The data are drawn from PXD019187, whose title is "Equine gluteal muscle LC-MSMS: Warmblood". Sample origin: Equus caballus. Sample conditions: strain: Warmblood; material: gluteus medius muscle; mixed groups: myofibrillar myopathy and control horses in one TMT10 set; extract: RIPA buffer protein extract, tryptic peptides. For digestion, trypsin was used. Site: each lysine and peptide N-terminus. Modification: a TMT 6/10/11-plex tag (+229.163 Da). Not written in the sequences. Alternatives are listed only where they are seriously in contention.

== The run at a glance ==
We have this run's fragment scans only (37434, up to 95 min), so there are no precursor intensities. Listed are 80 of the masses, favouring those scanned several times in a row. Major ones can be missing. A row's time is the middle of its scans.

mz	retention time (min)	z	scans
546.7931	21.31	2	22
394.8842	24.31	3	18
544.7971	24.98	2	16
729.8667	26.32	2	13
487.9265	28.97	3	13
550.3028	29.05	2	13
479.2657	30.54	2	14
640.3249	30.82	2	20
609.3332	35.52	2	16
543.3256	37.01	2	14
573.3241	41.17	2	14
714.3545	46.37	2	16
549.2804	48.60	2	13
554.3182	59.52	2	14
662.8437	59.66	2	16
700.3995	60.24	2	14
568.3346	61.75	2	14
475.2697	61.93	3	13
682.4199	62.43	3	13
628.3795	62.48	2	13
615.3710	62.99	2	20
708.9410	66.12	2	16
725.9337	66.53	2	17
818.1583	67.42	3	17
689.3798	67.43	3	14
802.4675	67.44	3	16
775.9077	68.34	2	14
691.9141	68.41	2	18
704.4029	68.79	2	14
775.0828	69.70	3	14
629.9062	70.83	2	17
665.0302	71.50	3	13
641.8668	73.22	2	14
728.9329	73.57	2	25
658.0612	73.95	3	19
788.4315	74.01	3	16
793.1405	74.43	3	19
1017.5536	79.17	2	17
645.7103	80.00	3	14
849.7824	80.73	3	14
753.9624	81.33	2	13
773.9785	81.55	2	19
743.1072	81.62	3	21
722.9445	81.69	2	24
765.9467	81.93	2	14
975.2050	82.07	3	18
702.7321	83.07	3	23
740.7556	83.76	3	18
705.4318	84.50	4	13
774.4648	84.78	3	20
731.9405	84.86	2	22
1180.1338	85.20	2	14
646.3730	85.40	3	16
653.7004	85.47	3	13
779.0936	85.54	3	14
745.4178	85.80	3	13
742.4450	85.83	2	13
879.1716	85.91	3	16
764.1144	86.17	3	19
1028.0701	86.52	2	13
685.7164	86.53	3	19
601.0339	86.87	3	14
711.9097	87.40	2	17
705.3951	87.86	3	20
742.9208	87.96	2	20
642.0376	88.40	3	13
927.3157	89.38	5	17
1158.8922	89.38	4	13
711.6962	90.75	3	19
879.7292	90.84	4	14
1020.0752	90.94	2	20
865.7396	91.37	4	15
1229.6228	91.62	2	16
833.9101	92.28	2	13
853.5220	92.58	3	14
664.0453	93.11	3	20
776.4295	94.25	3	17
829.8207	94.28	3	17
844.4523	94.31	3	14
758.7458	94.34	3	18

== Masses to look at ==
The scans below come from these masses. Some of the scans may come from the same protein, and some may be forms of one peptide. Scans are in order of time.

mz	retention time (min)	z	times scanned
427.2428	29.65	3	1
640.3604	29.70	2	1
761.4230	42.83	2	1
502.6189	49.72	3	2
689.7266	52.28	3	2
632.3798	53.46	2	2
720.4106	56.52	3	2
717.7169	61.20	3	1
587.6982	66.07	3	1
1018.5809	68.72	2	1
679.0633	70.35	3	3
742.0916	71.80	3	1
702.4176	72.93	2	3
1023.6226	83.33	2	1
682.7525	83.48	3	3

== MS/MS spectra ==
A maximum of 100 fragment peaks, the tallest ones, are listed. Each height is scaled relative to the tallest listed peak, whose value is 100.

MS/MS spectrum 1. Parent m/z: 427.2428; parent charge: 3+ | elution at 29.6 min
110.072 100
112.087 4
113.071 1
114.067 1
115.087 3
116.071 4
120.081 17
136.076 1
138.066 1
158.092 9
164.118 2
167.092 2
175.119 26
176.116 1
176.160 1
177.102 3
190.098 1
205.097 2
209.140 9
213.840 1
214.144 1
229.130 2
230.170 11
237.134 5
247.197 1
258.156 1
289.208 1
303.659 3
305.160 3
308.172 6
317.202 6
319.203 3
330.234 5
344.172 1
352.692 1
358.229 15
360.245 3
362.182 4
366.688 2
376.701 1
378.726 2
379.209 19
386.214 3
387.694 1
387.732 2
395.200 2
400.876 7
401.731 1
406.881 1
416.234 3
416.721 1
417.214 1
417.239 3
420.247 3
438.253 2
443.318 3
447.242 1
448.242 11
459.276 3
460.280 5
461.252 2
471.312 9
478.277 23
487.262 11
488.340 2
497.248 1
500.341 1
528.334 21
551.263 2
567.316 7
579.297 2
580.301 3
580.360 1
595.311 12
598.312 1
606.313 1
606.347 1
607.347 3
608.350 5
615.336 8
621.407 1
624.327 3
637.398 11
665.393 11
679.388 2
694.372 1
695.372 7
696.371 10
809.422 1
Match: QLGHHVGFR
Estimated confidence: 99%
Assigned peaks: 110.072 -> immonium H; 112.087 -> immonium R-NH3; 120.081 -> immonium F; 158.092 -> y1-NH3; 175.119 -> y1; 177.102 -> int. GF-CO; 205.097 -> int. GF; 209.140 -> int. HV-CO; 230.170 -> intact tag; 237.134 -> int. HV; 305.160 -> y2-NH3; 308.172 -> y5 2+; 330.234 -> a1; 358.229 -> b1; 362.182 -> y3-NH3; 376.701 -> y6 2+; 379.209 -> y3; 401.731 -> b5 2+; 443.318 -> a2; 461.252 -> y4-NH3; 471.312 -> b2; 478.277 -> y4; 500.341 -> a3; 528.334 -> b3; 598.312 -> y5-NH3; 615.336 -> y5; 637.398 -> a4; 665.393 -> b4; 809.422 -> y7

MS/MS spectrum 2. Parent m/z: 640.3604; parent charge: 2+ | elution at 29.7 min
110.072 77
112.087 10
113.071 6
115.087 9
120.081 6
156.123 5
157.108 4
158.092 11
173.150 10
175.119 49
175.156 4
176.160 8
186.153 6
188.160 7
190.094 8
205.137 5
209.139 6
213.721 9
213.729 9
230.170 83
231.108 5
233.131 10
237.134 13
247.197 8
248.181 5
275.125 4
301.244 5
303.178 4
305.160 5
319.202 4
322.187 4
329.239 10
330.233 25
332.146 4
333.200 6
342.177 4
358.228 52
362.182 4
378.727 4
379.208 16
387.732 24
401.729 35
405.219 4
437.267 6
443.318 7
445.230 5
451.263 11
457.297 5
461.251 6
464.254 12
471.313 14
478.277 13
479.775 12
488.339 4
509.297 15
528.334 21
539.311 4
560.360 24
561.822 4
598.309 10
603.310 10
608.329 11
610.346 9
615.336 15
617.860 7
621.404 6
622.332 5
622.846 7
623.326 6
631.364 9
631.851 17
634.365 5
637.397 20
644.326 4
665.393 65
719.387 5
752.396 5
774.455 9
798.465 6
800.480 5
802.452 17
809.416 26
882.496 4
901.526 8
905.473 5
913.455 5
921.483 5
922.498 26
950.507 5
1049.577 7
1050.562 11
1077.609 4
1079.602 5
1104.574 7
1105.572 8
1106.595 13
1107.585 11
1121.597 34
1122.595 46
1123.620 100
The same neutral mass as scan 1, at another charge and at about the same time. Shared peaks include that scan's b3, b4, b5 2+, y1, y3, y4, y5 and y7.
Match: QLGHHVGFR
Estimated confidence: 99%
Assigned peaks: 110.072 -> immonium H; 112.087 -> immonium R-NH3; 120.081 -> immonium F; 157.108 -> y1-H2O; 158.092 -> y1-NH3; 175.119 -> y1; 209.139 -> int. HV-CO; 230.170 -> intact tag; 237.134 -> int. HV; 275.125 -> int. HH; 305.160 -> y2-NH3; 322.187 -> y2; 330.233 -> a1; 332.146 -> int. GHH; 333.200 -> b4 2+; 358.228 -> b1; 362.182 -> y3-NH3; 379.208 -> y3; 401.729 -> b5 2+; 443.318 -> a2; 445.230 -> int. LGHH; 451.263 -> b6 2+; 461.251 -> y4-NH3; 471.313 -> b2; 478.277 -> y4; 479.775 -> b7 2+; 528.334 -> b3; 598.309 -> y5-NH3; 615.336 -> y5; 631.364 -> precursor-H2O 2+; 631.851 -> precursor-NH3 2+; 637.397 -> a4; 665.393 -> b4; 752.396 -> y6; 774.455 -> a5; 802.452 -> b5; 809.416 -> y7; 901.526 -> b6; 905.473 -> y8-NH3; 922.498 -> y8

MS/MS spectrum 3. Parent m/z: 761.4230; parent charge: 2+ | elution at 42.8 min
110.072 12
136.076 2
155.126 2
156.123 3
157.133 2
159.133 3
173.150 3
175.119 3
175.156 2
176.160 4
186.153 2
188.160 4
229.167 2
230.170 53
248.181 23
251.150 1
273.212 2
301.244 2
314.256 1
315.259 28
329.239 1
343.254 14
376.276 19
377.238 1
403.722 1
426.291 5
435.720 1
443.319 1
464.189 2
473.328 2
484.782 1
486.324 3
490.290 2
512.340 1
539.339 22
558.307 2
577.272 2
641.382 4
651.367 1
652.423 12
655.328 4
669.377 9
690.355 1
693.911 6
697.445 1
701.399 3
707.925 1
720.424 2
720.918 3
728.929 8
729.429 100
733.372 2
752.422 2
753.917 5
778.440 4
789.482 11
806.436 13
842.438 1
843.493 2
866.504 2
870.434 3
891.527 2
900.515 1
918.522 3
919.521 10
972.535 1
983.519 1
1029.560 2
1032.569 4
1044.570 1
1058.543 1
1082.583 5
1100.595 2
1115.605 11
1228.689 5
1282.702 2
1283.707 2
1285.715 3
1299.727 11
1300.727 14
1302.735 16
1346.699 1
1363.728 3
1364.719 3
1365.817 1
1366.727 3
Match: IM(ox)NEHLYK
Estimated confidence: 99%
Assigned peaks: 110.072 -> immonium H; 136.076 -> immonium Y; 230.170 -> intact tag; 315.259 -> a1; 343.254 -> b1; 376.276 -> y1; 426.291 -> b2-CH4SO; 435.720 -> b5 2+; 490.290 -> b2; 539.339 -> y2; 652.423 -> y3; 669.377 -> b4-CH4SO; 729.429 -> precursor-CH4SO 2+; 733.372 -> b4; 752.422 -> precursor-H2O 2+; 789.482 -> y4; 806.436 -> b5-CH4SO; 842.438 -> a5; 870.434 -> b5; 900.515 -> y5-H2O; 918.522 -> y5; 919.521 -> b6-CH4SO; 983.519 -> b6; 1032.569 -> y6; 1082.583 -> b7-CH4SO; 1115.605 -> y7-CH4SO

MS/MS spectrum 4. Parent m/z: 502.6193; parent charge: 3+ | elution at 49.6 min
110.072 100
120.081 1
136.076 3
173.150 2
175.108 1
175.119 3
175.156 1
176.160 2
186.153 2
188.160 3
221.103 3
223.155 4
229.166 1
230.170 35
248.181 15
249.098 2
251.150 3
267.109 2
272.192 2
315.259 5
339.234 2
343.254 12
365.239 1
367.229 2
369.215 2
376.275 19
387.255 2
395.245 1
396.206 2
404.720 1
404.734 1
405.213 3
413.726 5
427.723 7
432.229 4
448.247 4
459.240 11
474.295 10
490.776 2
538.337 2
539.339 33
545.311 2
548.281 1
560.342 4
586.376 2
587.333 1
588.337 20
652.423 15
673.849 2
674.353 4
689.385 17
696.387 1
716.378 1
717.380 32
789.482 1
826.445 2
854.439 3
Against scan 3, this peptide measures about 16.00 Da lighter. The peaks in common include scan 3's b1, y1, y2, y3 and y4. Shifted by that mass, divided by the ion's charge: scan 3's b2 to 474.295, b4 to 717.380, b5 to 854.439, b5 2+ to 427.723.
Match: IMNEHLYK
Estimated confidence: 99%
Assigned peaks: 110.072 -> immonium H; 136.076 -> immonium Y; 223.155 -> int. HL-CO; 230.170 -> intact tag; 249.098 -> int. EH-H2O; 251.150 -> int. HL; 267.109 -> int. EH; 315.259 -> a1; 343.254 -> b1; 376.275 -> y1; 395.245 -> y4 2+; 427.723 -> b5 2+; 474.295 -> b2; 539.339 -> y2; 560.342 -> a3; 588.337 -> b3; 652.423 -> y3; 689.385 -> a4; 717.380 -> b4; 789.482 -> y4; 826.445 -> a5; 854.439 -> b5

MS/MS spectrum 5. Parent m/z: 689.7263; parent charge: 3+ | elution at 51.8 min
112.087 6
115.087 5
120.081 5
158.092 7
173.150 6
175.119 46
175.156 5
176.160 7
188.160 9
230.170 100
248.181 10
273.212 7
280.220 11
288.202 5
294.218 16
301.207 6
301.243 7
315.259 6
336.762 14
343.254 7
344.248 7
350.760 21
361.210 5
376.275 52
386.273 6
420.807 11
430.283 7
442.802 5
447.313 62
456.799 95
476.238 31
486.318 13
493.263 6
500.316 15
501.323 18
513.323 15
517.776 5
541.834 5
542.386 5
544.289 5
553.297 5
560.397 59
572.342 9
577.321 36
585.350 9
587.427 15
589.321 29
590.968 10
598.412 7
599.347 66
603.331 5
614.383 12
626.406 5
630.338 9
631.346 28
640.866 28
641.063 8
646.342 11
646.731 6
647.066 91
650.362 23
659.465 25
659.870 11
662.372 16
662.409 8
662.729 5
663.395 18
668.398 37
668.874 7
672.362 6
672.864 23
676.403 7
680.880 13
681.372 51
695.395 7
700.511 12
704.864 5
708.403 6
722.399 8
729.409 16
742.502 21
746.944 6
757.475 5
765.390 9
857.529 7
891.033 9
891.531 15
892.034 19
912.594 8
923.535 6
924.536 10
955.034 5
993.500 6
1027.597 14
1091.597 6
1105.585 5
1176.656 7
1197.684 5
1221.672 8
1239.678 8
Match: KLPDSM(ox)DM(ox)VLAK
Estimated confidence: 99%
Assigned peaks: 230.170 -> intact tag; 294.218 -> b1 2+; 350.760 -> b2 2+; 376.275 -> y1; 430.283 -> y2-NH3; 447.313 -> y2; 456.799 -> b4 2+; 500.316 -> b5 2+; 542.386 -> y3-H2O; 560.397 -> y3; 587.427 -> b1; 631.346 -> b7 2+; 659.465 -> y4; 668.398 -> precursor-CH4SO 3+; 700.511 -> b2; 704.864 -> b8 2+; 742.502 -> y5-CH4SO; 857.529 -> y6-CH4SO; 912.594 -> b4; 1091.597 -> y8-CH4SO; 1197.684 -> b7-CH4SO

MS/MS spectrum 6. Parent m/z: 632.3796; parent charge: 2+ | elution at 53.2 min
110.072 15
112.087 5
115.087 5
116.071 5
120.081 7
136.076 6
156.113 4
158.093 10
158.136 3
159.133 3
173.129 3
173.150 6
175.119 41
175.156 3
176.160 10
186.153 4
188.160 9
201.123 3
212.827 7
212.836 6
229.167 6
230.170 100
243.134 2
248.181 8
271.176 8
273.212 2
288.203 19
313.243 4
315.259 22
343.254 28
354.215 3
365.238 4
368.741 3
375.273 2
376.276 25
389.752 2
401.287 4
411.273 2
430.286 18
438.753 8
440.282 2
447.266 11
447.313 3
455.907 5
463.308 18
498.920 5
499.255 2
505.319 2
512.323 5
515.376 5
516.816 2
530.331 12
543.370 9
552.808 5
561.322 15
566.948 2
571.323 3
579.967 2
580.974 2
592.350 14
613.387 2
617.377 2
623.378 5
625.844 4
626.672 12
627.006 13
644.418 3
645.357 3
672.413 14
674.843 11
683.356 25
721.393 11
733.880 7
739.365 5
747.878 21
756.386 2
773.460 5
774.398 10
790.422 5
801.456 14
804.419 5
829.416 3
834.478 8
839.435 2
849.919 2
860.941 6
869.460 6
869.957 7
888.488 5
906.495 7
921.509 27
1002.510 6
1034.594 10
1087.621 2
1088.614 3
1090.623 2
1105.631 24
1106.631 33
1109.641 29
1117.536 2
Match: LSLEESK
Estimated confidence: 99%
Assigned peaks: 230.170 -> intact tag; 315.259 -> a1; 343.254 -> b1; 376.276 -> y1; 430.286 -> b2; 463.308 -> y2; 515.376 -> a3; 543.370 -> b3; 592.350 -> y3; 623.378 -> precursor-H2O 2+; 644.418 -> a4; 672.413 -> b4; 721.393 -> y4; 773.460 -> a5; 801.456 -> b5; 834.478 -> y5; 888.488 -> b6; 921.509 -> y6

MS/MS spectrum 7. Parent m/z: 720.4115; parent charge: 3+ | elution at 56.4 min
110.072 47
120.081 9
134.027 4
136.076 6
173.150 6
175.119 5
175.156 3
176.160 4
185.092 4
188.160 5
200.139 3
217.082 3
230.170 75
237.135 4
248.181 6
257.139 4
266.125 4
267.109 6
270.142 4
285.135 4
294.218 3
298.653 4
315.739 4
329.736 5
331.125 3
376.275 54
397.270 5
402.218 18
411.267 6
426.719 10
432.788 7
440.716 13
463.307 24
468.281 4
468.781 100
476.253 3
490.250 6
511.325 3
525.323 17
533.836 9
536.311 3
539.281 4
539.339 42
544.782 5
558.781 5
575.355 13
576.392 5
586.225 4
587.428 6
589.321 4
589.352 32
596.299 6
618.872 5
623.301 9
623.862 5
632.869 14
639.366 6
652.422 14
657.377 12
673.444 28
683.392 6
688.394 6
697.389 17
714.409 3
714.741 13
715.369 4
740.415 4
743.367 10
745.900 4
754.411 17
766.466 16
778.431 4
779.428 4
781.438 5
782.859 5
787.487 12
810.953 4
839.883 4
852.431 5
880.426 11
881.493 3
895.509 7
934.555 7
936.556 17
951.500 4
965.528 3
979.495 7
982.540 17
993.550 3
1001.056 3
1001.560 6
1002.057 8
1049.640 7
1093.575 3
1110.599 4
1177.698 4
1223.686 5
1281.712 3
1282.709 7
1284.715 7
Match: KAYDLQSENLYK
Estimated confidence: 99%
Assigned peaks: 136.076 -> immonium Y; 217.082 -> int. SE; 230.170 -> intact tag; 294.218 -> b1 2+; 329.736 -> b2 2+; 331.125 -> int. SEN; 376.275 -> y1; 411.267 -> b3 2+; 468.781 -> b4 2+; 525.323 -> b5 2+; 539.339 -> y2; 587.428 -> b1; 589.352 -> b6 2+; 623.862 -> b7-H2O 2+; 632.869 -> b7 2+; 652.422 -> y3; 697.389 -> b8 2+; 714.409 -> precursor-H2O 3+; 714.741 -> precursor-NH3 3+; 745.900 -> b9-NH3 2+; 754.411 -> b9 2+; 766.466 -> y4; 810.953 -> b10 2+; 895.509 -> y5; 936.556 -> b4; 982.540 -> y6; 1049.640 -> b5; 1093.575 -> y7-NH3; 1110.599 -> y7; 1177.698 -> b6; 1223.686 -> y8

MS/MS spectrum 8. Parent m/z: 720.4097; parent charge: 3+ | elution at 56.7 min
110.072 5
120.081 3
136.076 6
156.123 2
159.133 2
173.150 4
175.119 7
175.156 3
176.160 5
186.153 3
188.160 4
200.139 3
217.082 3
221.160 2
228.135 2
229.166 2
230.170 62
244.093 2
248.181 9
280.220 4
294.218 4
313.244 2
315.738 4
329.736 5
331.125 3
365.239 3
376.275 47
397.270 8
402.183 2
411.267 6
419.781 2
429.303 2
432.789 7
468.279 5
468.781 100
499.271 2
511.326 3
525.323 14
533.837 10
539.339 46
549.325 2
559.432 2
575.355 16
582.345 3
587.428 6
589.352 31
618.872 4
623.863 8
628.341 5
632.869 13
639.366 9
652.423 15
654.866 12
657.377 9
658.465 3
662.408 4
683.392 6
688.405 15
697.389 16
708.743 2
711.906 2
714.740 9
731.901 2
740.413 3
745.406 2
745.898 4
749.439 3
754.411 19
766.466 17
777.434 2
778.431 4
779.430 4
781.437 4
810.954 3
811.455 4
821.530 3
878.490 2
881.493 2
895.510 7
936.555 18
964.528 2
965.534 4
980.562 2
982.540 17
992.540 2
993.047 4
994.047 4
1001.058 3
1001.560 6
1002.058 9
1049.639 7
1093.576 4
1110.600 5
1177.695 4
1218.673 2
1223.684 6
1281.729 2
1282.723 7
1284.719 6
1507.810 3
The same precursor as scan 7 and at about the same time. Shared peaks include scan 7's y1, y2, y3, y4, y5, y6, y7 and y8.
Match: KAYDLQSENLYK
Estimated confidence: 99%
Assigned peaks: 136.076 -> immonium Y; 200.139 -> int. NL-CO; 217.082 -> int. SE; 228.135 -> int. NL; 230.170 -> intact tag; 244.093 -> int. EN; 294.218 -> b1 2+; 329.736 -> b2 2+; 331.125 -> int. SEN; 376.275 -> y1; 411.267 -> b3 2+; 468.781 -> b4 2+; 525.323 -> b5 2+; 539.339 -> y2; 559.432 -> a1; 587.428 -> b1; 589.352 -> b6 2+; 623.863 -> b7-H2O 2+; 632.869 -> b7 2+; 652.423 -> y3; 658.465 -> b2; 697.389 -> b8 2+; 714.740 -> precursor-NH3 3+; 745.406 -> b9-H2O 2+; 745.898 -> b9-NH3 2+; 749.439 -> y4-NH3; 754.411 -> b9 2+; 766.466 -> y4; 810.954 -> b10 2+; 811.455 -> b10 2+ iso1; 821.530 -> b3; 878.490 -> y5-NH3; 895.510 -> y5; 936.555 -> b4; 964.528 -> y6-H2O; 982.540 -> y6; 1049.639 -> b5; 1093.576 -> y7-NH3; 1110.600 -> y7; 1177.695 -> b6; 1223.684 -> y8; 1507.810 -> b9

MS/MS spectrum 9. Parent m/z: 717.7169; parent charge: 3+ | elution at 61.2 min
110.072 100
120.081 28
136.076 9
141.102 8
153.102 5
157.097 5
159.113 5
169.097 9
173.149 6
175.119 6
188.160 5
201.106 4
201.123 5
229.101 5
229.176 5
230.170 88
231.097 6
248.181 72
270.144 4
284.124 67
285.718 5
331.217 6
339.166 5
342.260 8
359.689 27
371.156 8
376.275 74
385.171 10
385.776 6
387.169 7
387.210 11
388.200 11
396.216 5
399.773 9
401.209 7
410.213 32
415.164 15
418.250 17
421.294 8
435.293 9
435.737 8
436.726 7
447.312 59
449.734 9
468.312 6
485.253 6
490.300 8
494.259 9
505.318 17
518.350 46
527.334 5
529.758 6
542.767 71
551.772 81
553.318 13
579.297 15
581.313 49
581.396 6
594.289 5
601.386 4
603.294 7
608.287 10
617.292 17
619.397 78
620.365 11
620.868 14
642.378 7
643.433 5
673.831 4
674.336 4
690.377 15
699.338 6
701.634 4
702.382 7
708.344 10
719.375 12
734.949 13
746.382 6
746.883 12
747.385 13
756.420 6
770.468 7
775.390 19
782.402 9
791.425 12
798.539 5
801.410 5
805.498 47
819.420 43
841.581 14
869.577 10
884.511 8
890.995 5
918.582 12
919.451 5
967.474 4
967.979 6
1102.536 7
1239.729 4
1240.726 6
Match: TSYHTPADMLSVTAAK
Estimated confidence: 99%
Assigned peaks: 110.072 -> immonium H; 136.076 -> immonium Y; 141.102 -> int. PA-CO; 169.097 -> int. PA; 201.123 -> int. LS; 230.170 -> intact tag; 270.144 -> int. TPA; 284.124 -> int. PAD; 331.217 -> b1; 359.689 -> b4 2+; 376.275 -> y1; 385.171 -> int. TPAD; 401.209 -> b5-H2O 2+; 410.213 -> b5 2+; 415.164 -> int. PADM; 418.250 -> b2; 447.312 -> y2; 449.734 -> b6-H2O 2+; 485.253 -> b7-H2O 2+; 494.259 -> b7 2+; 518.350 -> y3; 542.767 -> b8-H2O 2+; 551.772 -> b8 2+; 553.318 -> a3; 581.313 -> b3; 601.386 -> y4-H2O; 608.287 -> b9-H2O 2+; 617.292 -> b9 2+; 619.397 -> y4; 673.831 -> b10 2+; 674.336 -> b10 2+ iso1; 708.344 -> b11-H2O 2+; 791.425 -> a5; 801.410 -> b5-H2O; 805.498 -> y6; 819.420 -> b5; 918.582 -> y7; 1102.536 -> b8

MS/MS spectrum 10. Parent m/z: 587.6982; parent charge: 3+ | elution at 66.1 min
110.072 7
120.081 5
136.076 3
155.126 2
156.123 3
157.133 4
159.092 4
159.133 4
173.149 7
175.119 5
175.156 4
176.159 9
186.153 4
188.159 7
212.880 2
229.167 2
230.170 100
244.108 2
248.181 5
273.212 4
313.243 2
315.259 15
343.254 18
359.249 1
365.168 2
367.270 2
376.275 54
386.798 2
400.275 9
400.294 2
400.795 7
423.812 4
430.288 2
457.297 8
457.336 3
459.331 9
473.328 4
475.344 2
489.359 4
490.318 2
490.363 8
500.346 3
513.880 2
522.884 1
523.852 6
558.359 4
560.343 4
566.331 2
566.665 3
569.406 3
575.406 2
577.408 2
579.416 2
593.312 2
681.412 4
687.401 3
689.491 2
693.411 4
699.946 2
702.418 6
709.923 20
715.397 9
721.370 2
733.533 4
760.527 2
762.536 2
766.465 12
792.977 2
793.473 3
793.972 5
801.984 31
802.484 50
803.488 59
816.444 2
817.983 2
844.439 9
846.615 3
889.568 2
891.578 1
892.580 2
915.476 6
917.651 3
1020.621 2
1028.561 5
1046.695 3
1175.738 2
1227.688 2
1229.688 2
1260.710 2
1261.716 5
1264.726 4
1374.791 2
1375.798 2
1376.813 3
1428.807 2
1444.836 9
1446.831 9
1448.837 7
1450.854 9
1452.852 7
Match: LGWEEALKK
Estimated confidence: 99%
Assigned peaks: 159.092 -> immonium W; 230.170 -> intact tag; 315.259 -> a1; 343.254 -> b1; 359.249 -> y1-NH3; 367.270 -> y2 2+; 376.275 -> y1; 400.275 -> b2; 423.812 -> y3 2+; 459.331 -> y4 2+; 523.852 -> y5 2+; 558.359 -> a3; 681.412 -> y7 2+; 687.401 -> a4; 693.411 -> b8 2+; 709.923 -> y8 2+; 715.397 -> b4; 733.533 -> y2; 816.444 -> a5; 844.439 -> b5; 846.615 -> y3; 915.476 -> b6; 917.651 -> y4; 1028.561 -> b7; 1046.695 -> y5; 1175.738 -> y6

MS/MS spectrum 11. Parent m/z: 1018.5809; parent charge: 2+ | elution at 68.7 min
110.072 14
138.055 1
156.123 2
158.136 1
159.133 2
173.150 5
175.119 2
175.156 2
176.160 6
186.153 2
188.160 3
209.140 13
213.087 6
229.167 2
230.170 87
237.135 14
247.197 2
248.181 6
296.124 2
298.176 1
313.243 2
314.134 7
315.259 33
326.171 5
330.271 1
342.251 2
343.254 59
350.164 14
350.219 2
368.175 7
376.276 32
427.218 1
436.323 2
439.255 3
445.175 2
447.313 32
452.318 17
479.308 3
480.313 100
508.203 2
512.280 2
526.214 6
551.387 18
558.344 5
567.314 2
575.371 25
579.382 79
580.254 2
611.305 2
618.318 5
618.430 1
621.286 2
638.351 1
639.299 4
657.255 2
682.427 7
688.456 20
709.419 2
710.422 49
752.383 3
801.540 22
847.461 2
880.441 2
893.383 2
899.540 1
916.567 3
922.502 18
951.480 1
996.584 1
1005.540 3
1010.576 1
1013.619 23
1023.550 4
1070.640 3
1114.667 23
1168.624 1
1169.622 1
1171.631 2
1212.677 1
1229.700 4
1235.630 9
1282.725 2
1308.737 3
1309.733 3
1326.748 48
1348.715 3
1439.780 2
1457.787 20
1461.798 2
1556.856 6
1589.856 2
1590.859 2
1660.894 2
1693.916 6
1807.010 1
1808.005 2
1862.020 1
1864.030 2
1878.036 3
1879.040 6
Match: IHVMPDTPDILQAK
Estimated confidence: 99%
Assigned peaks: 110.072 -> immonium H; 209.140 -> int. HV-CO; 213.087 -> int. PD; 230.170 -> intact tag; 237.135 -> int. HV; 296.124 -> int. PDT-H2O; 314.134 -> int. PDT; 315.259 -> a1; 326.171 -> int. PDI; 343.254 -> b1; 368.175 -> int. HVM; 376.276 -> y1; 427.218 -> int. TPDI; 439.255 -> int. PDIL; 445.175 -> int. MPDT; 447.313 -> y2; 452.318 -> a2; 480.313 -> b2; 512.280 -> b7 2+; 526.214 -> int. PDTPD; 551.387 -> a3; 558.344 -> y3-NH3; 567.314 -> int. PDILQ; 575.371 -> y3; 579.382 -> b3; 618.318 -> b9 2+; 638.351 -> int. PDILQA; 639.299 -> int. PDTPDI; 682.427 -> a4; 688.456 -> y4; 710.422 -> b4; 801.540 -> y5; 847.461 -> y13 2+; 899.540 -> y6-NH3; 916.567 -> y6; 922.502 -> b6; 996.584 -> y7-NH3; 1005.540 -> b7-H2O; 1013.619 -> y7; 1023.550 -> b7; 1114.667 -> y8; 1212.677 -> y9-NH3; 1229.700 -> y9; 1235.630 -> b9; 1308.737 -> y10-H2O; 1309.733 -> y10-H2O iso1; 1326.748 -> y10; 1348.715 -> b10; 1439.780 -> y11-H2O; 1457.787 -> y11; 1461.798 -> b11; 1556.856 -> y12; 1589.856 -> b12; 1590.859 -> b12 iso1; 1660.894 -> b13; 1693.916 -> y13

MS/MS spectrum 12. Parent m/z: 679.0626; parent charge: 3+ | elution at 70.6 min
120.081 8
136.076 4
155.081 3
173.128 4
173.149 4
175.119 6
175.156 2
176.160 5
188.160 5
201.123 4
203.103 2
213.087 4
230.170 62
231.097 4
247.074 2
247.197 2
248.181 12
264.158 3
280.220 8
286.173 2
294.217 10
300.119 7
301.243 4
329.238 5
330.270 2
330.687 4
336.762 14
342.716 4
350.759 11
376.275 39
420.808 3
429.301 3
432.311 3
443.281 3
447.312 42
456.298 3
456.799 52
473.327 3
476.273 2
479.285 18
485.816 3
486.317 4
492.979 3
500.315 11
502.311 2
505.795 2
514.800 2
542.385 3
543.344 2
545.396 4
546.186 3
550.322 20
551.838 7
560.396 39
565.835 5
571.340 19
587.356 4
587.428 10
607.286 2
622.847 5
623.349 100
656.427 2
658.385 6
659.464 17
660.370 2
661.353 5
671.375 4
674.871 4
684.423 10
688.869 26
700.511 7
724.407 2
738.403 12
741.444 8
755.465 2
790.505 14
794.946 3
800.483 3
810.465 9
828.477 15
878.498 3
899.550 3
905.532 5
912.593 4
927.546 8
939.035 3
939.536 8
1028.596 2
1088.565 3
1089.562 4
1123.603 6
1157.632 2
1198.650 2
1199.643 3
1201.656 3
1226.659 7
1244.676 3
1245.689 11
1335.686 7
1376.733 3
Relative to scan 5, this peptide measures about 31.99 Da lighter. Shared peaks include scan 5's b2 2+, b4, b4 2+, b5 2+, y1, y2, y3 and y4. Shifted by that mass, divided by the ion's charge: scan 5's b8 2+ to 688.869.
Match: KLPDSMDMVLAK
Estimated confidence: 99%
Assigned peaks: 213.087 -> int. PD; 230.170 -> intact tag; 247.074 -> int. MD; 294.217 -> b1 2+; 300.119 -> int. PDS; 350.759 -> b2 2+; 376.275 -> y1; 429.301 -> y2-H2O; 447.312 -> y2; 456.799 -> b4 2+; 500.315 -> b5 2+; 542.385 -> y3-H2O; 546.186 -> int. PDSMD; 560.396 -> y3; 565.835 -> b6 2+; 587.428 -> b1; 623.349 -> b7 2+; 659.464 -> y4; 688.869 -> b8 2+; 700.511 -> b2; 738.403 -> b9 2+; 790.505 -> y5; 794.946 -> b10 2+; 905.532 -> y6; 912.593 -> b4; 1123.603 -> y8; 1245.689 -> b7; 1335.686 -> y10; 1376.733 -> b8

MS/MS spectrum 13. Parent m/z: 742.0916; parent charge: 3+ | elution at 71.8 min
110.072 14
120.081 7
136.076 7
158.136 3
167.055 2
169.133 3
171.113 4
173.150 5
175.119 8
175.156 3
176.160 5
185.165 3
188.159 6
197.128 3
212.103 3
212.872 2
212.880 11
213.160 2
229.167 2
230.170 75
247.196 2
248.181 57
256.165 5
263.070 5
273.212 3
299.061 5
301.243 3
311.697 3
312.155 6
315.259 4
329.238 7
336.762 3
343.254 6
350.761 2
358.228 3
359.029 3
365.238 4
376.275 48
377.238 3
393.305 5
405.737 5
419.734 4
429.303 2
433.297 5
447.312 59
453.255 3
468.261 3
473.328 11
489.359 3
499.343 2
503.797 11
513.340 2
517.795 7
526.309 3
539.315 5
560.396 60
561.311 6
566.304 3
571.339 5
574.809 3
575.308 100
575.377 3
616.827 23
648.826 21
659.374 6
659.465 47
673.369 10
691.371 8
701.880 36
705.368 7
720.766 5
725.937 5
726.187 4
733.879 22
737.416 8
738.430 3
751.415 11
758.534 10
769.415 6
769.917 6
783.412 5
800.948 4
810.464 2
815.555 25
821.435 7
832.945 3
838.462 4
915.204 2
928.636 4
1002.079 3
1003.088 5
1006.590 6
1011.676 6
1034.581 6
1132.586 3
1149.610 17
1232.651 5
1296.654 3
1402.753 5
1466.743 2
Match: TRYTSPVDM(ox)LGVVLAK
Estimated confidence: 99%
Assigned peaks: 136.076 -> immonium Y; 169.133 -> int. PV-CO; 171.113 -> int. LG; 185.165 -> int. VL-CO; 197.128 -> int. PV; 213.160 -> int. VL; 230.170 -> intact tag; 256.165 -> int. GVV; 263.070 -> int. DM(ox); 312.155 -> int. PVD; 376.275 -> y1; 419.734 -> b5 2+; 429.303 -> y2-H2O; 447.312 -> y2; 468.261 -> b6 2+; 517.795 -> b7 2+; 560.396 -> y3; 566.304 -> b8-H2O 2+; 575.308 -> b8 2+; 648.826 -> b9 2+; 659.465 -> y4; 705.368 -> b10 2+; 720.766 -> precursor-CH4SO 3+; 733.879 -> b11 2+; 758.534 -> y5; 783.412 -> b12 2+; 810.464 -> a5; 815.555 -> y6; 821.435 -> b5-NH3; 832.945 -> b13 2+; 838.462 -> b5; 928.636 -> y7; 1006.590 -> a7; 1011.676 -> y8-CH4SO; 1034.581 -> b7; 1132.586 -> b8-NH3; 1149.610 -> b8; 1232.651 -> b9-CH4SO; 1296.654 -> b9; 1402.753 -> b11-CH4SO; 1466.743 -> b11

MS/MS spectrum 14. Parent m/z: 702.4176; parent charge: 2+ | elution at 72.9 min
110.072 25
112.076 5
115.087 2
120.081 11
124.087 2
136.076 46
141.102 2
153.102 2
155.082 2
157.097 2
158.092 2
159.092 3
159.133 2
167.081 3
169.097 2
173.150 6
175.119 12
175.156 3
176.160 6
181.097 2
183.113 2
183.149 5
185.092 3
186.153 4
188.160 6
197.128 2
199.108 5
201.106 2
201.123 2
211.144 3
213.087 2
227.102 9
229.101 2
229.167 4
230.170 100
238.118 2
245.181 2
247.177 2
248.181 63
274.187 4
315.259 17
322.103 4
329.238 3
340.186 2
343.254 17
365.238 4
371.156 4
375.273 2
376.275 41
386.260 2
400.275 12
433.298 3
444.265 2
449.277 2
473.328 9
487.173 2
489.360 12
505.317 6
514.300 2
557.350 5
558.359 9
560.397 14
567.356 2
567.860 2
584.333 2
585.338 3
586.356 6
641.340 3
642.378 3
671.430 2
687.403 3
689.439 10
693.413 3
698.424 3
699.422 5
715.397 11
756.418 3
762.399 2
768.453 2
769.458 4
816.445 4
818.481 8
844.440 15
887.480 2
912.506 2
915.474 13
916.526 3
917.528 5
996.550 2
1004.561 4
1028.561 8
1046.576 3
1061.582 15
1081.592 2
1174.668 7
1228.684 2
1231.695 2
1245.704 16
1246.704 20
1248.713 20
Relative to scan 10, this peptide measures about 357.25 Da lighter. Recurring here: that scan's b1, b2, b4, b5, b6, b7 and y1. Moved by the same mass: scan 10's y3 to 489.360 (y2 here), y4 to 560.397 (y3 here), y5 to 689.439 (y4 here), y6 to 818.481 (y5 here).
Match: LGWEEALK
Estimated confidence: 99%
Assigned peaks: 159.092 -> immonium W; 230.170 -> intact tag; 315.259 -> a1; 343.254 -> b1; 376.275 -> y1; 400.275 -> b2; 489.360 -> y2; 558.359 -> a3; 560.397 -> y3; 586.356 -> b3; 671.430 -> y4-H2O; 687.403 -> a4; 689.439 -> y4; 693.413 -> precursor-H2O 2+; 715.397 -> b4; 816.445 -> a5; 818.481 -> y5; 844.440 -> b5; 887.480 -> a6; 915.474 -> b6; 1004.561 -> y6; 1028.561 -> b7; 1061.582 -> y7

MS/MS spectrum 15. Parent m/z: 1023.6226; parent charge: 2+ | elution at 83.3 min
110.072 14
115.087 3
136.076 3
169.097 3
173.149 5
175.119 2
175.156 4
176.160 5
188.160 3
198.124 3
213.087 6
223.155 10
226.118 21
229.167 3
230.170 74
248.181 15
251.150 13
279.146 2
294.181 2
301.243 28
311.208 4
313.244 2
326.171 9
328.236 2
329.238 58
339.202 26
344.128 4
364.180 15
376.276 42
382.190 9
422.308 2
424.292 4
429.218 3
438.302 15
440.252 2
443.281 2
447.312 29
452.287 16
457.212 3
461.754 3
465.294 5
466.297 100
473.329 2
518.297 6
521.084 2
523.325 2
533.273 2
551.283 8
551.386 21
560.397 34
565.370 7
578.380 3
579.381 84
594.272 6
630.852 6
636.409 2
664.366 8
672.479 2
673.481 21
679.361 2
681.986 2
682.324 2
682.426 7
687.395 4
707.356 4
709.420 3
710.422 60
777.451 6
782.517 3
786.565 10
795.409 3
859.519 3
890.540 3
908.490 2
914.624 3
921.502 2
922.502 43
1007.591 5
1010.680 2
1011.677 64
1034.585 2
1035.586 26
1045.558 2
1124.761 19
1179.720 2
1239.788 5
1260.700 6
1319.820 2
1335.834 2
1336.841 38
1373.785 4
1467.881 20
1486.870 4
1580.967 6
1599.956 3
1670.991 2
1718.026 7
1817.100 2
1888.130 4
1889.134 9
Match: VHIMPDIPQIILAK
Estimated confidence: 99%
Assigned peaks: 110.072 -> immonium H; 198.124 -> int. PQ-CO; 213.087 -> int. PD; 223.155 -> int. HI-CO; 226.118 -> int. PQ; 230.170 -> intact tag; 251.150 -> int. HI; 301.243 -> a1; 326.171 -> int. PDI; 329.238 -> b1; 339.202 -> int. IPQ; 344.128 -> int. MPD; 376.276 -> y1; 382.190 -> int. HIM; 438.302 -> a2; 447.312 -> y2; 452.287 -> int. IPQI; 457.212 -> int. IMPD; 466.297 -> b2; 518.297 -> b7 2+; 551.283 -> int. PDIPQ; 551.386 -> a3; 560.397 -> y3; 565.370 -> int. PQIIL; 579.381 -> b3; 630.852 -> b9 2+; 636.409 -> int. PQIILA; 664.366 -> int. PDIPQI; 673.481 -> y4; 682.426 -> a4; 687.395 -> b10 2+; 710.422 -> b4; 786.565 -> y5; 859.519 -> y13 2+; 914.624 -> y6; 922.502 -> b6; 1007.591 -> a7; 1011.677 -> y7; 1035.586 -> b7; 1124.761 -> y8; 1239.788 -> y9; 1260.700 -> b9; 1319.820 -> y10-NH3; 1336.841 -> y10; 1373.785 -> b10; 1467.881 -> y11; 1486.870 -> b11; 1580.967 -> y12; 1599.956 -> b12; 1670.991 -> b13; 1718.026 -> y13

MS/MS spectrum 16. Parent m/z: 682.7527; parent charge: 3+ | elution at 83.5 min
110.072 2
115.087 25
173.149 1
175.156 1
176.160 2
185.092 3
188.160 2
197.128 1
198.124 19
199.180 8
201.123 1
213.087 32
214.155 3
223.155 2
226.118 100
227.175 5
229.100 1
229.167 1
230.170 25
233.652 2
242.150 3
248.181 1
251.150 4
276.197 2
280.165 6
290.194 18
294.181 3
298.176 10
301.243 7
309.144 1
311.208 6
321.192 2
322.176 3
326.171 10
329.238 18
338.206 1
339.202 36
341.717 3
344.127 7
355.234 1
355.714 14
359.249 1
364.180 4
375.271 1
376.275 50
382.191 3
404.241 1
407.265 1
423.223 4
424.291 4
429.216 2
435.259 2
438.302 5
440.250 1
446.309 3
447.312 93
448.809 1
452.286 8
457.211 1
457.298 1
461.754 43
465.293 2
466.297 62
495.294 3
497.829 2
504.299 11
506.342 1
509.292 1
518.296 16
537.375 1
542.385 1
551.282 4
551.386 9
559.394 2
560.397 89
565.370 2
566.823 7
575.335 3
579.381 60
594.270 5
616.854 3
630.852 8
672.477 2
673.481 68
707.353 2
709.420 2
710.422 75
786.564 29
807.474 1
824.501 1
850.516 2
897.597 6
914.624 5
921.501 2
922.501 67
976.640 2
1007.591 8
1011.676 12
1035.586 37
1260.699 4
The same neutral mass as scan 15, in a different charge state and at about the same time. Shared peaks include that scan's b9 2+, y1, y2, y3, y4, y5, y6 and y7.
Match: VHIMPDIPQIILAK
Estimated confidence: 99%
Assigned peaks: 110.072 -> immonium H; 185.092 -> int. PD-CO; 198.124 -> int. PQ-CO; 199.180 -> int. II-CO; 213.087 -> int. PD; 214.155 -> int. QI-CO; 223.155 -> int. HI-CO; 226.118 -> int. PQ; 227.175 -> int. II; 229.100 -> int. MP; 230.170 -> intact tag; 233.652 -> b2 2+; 242.150 -> int. QI; 251.150 -> int. HI; 290.194 -> b3 2+; 301.243 -> a1; 326.171 -> int. PDI; 329.238 -> b1; 339.202 -> int. IPQ; 344.127 -> int. MPD; 355.234 -> int. QII; 355.714 -> b4 2+; 359.249 -> y1-NH3; 376.275 -> y1; 382.191 -> int. HIM; 404.241 -> b5 2+; 423.223 -> int. PDIP; 438.302 -> a2; 447.312 -> y2; 452.286 -> int. IPQI; 457.211 -> int. IMPD; 461.754 -> b6 2+; 466.297 -> b2; 497.829 -> y7-NH3 2+; 506.342 -> y7 2+; 509.292 -> b7-H2O 2+; 518.296 -> b7 2+; 542.385 -> y3-H2O; 551.282 -> int. PDIPQ; 551.386 -> a3; 560.397 -> y3; 565.370 -> int. PQIIL; 566.823 -> b8 2+; 579.381 -> b3; 630.852 -> b9 2+; 673.481 -> y4; 710.422 -> b4; 786.564 -> y5; 807.474 -> b5; 850.516 -> y13-H2O 2+; 897.597 -> y6-NH3; 914.624 -> y6; 922.501 -> b6; 1007.591 -> a7; 1011.676 -> y7; 1035.586 -> b7; 1260.699 -> b9

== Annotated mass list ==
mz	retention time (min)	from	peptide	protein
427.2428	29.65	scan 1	QLGHHVGFR	NEB
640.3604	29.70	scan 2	QLGHHVGFR	NEB
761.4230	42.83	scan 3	IM(ox)NEHLYK	NEB
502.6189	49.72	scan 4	IMNEHLYK	NEB
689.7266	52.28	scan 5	KLPDSM(ox)DM(ox)VLAK	NEB
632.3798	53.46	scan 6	LSLEESK	NEB
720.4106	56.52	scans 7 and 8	KAYDLQSENLYK	NEB
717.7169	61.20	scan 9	TSYHTPADMLSVTAAK	NEB
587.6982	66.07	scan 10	LGWEEALKK	NEB
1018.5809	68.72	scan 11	IHVMPDTPDILQAK	NEB
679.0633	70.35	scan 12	KLPDSMDMVLAK	NEB
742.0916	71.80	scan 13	TRYTSPVDM(ox)LGVVLAK	NEB
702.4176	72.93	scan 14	LGWEEALK	NEB
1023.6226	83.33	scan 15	VHIMPDIPQIILAK	NEB
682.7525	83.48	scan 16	VHIMPDIPQIILAK	NEB

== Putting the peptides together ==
- Scans 1, 2, 3, 4, 5, 6, 7, 8, 9, 10, 11, 12, 13, 14, 15 and 16: 11 peptides of Nebulin (NEB, F6U1P4). These scans cover residues 1983-1990, 2000-2013, 2026-2032, 2107-2122, 2211-2222, 2244-2257, 2270-2278, 2311-2319, 2351-2366 and 2398-2409 of its 8067 residues.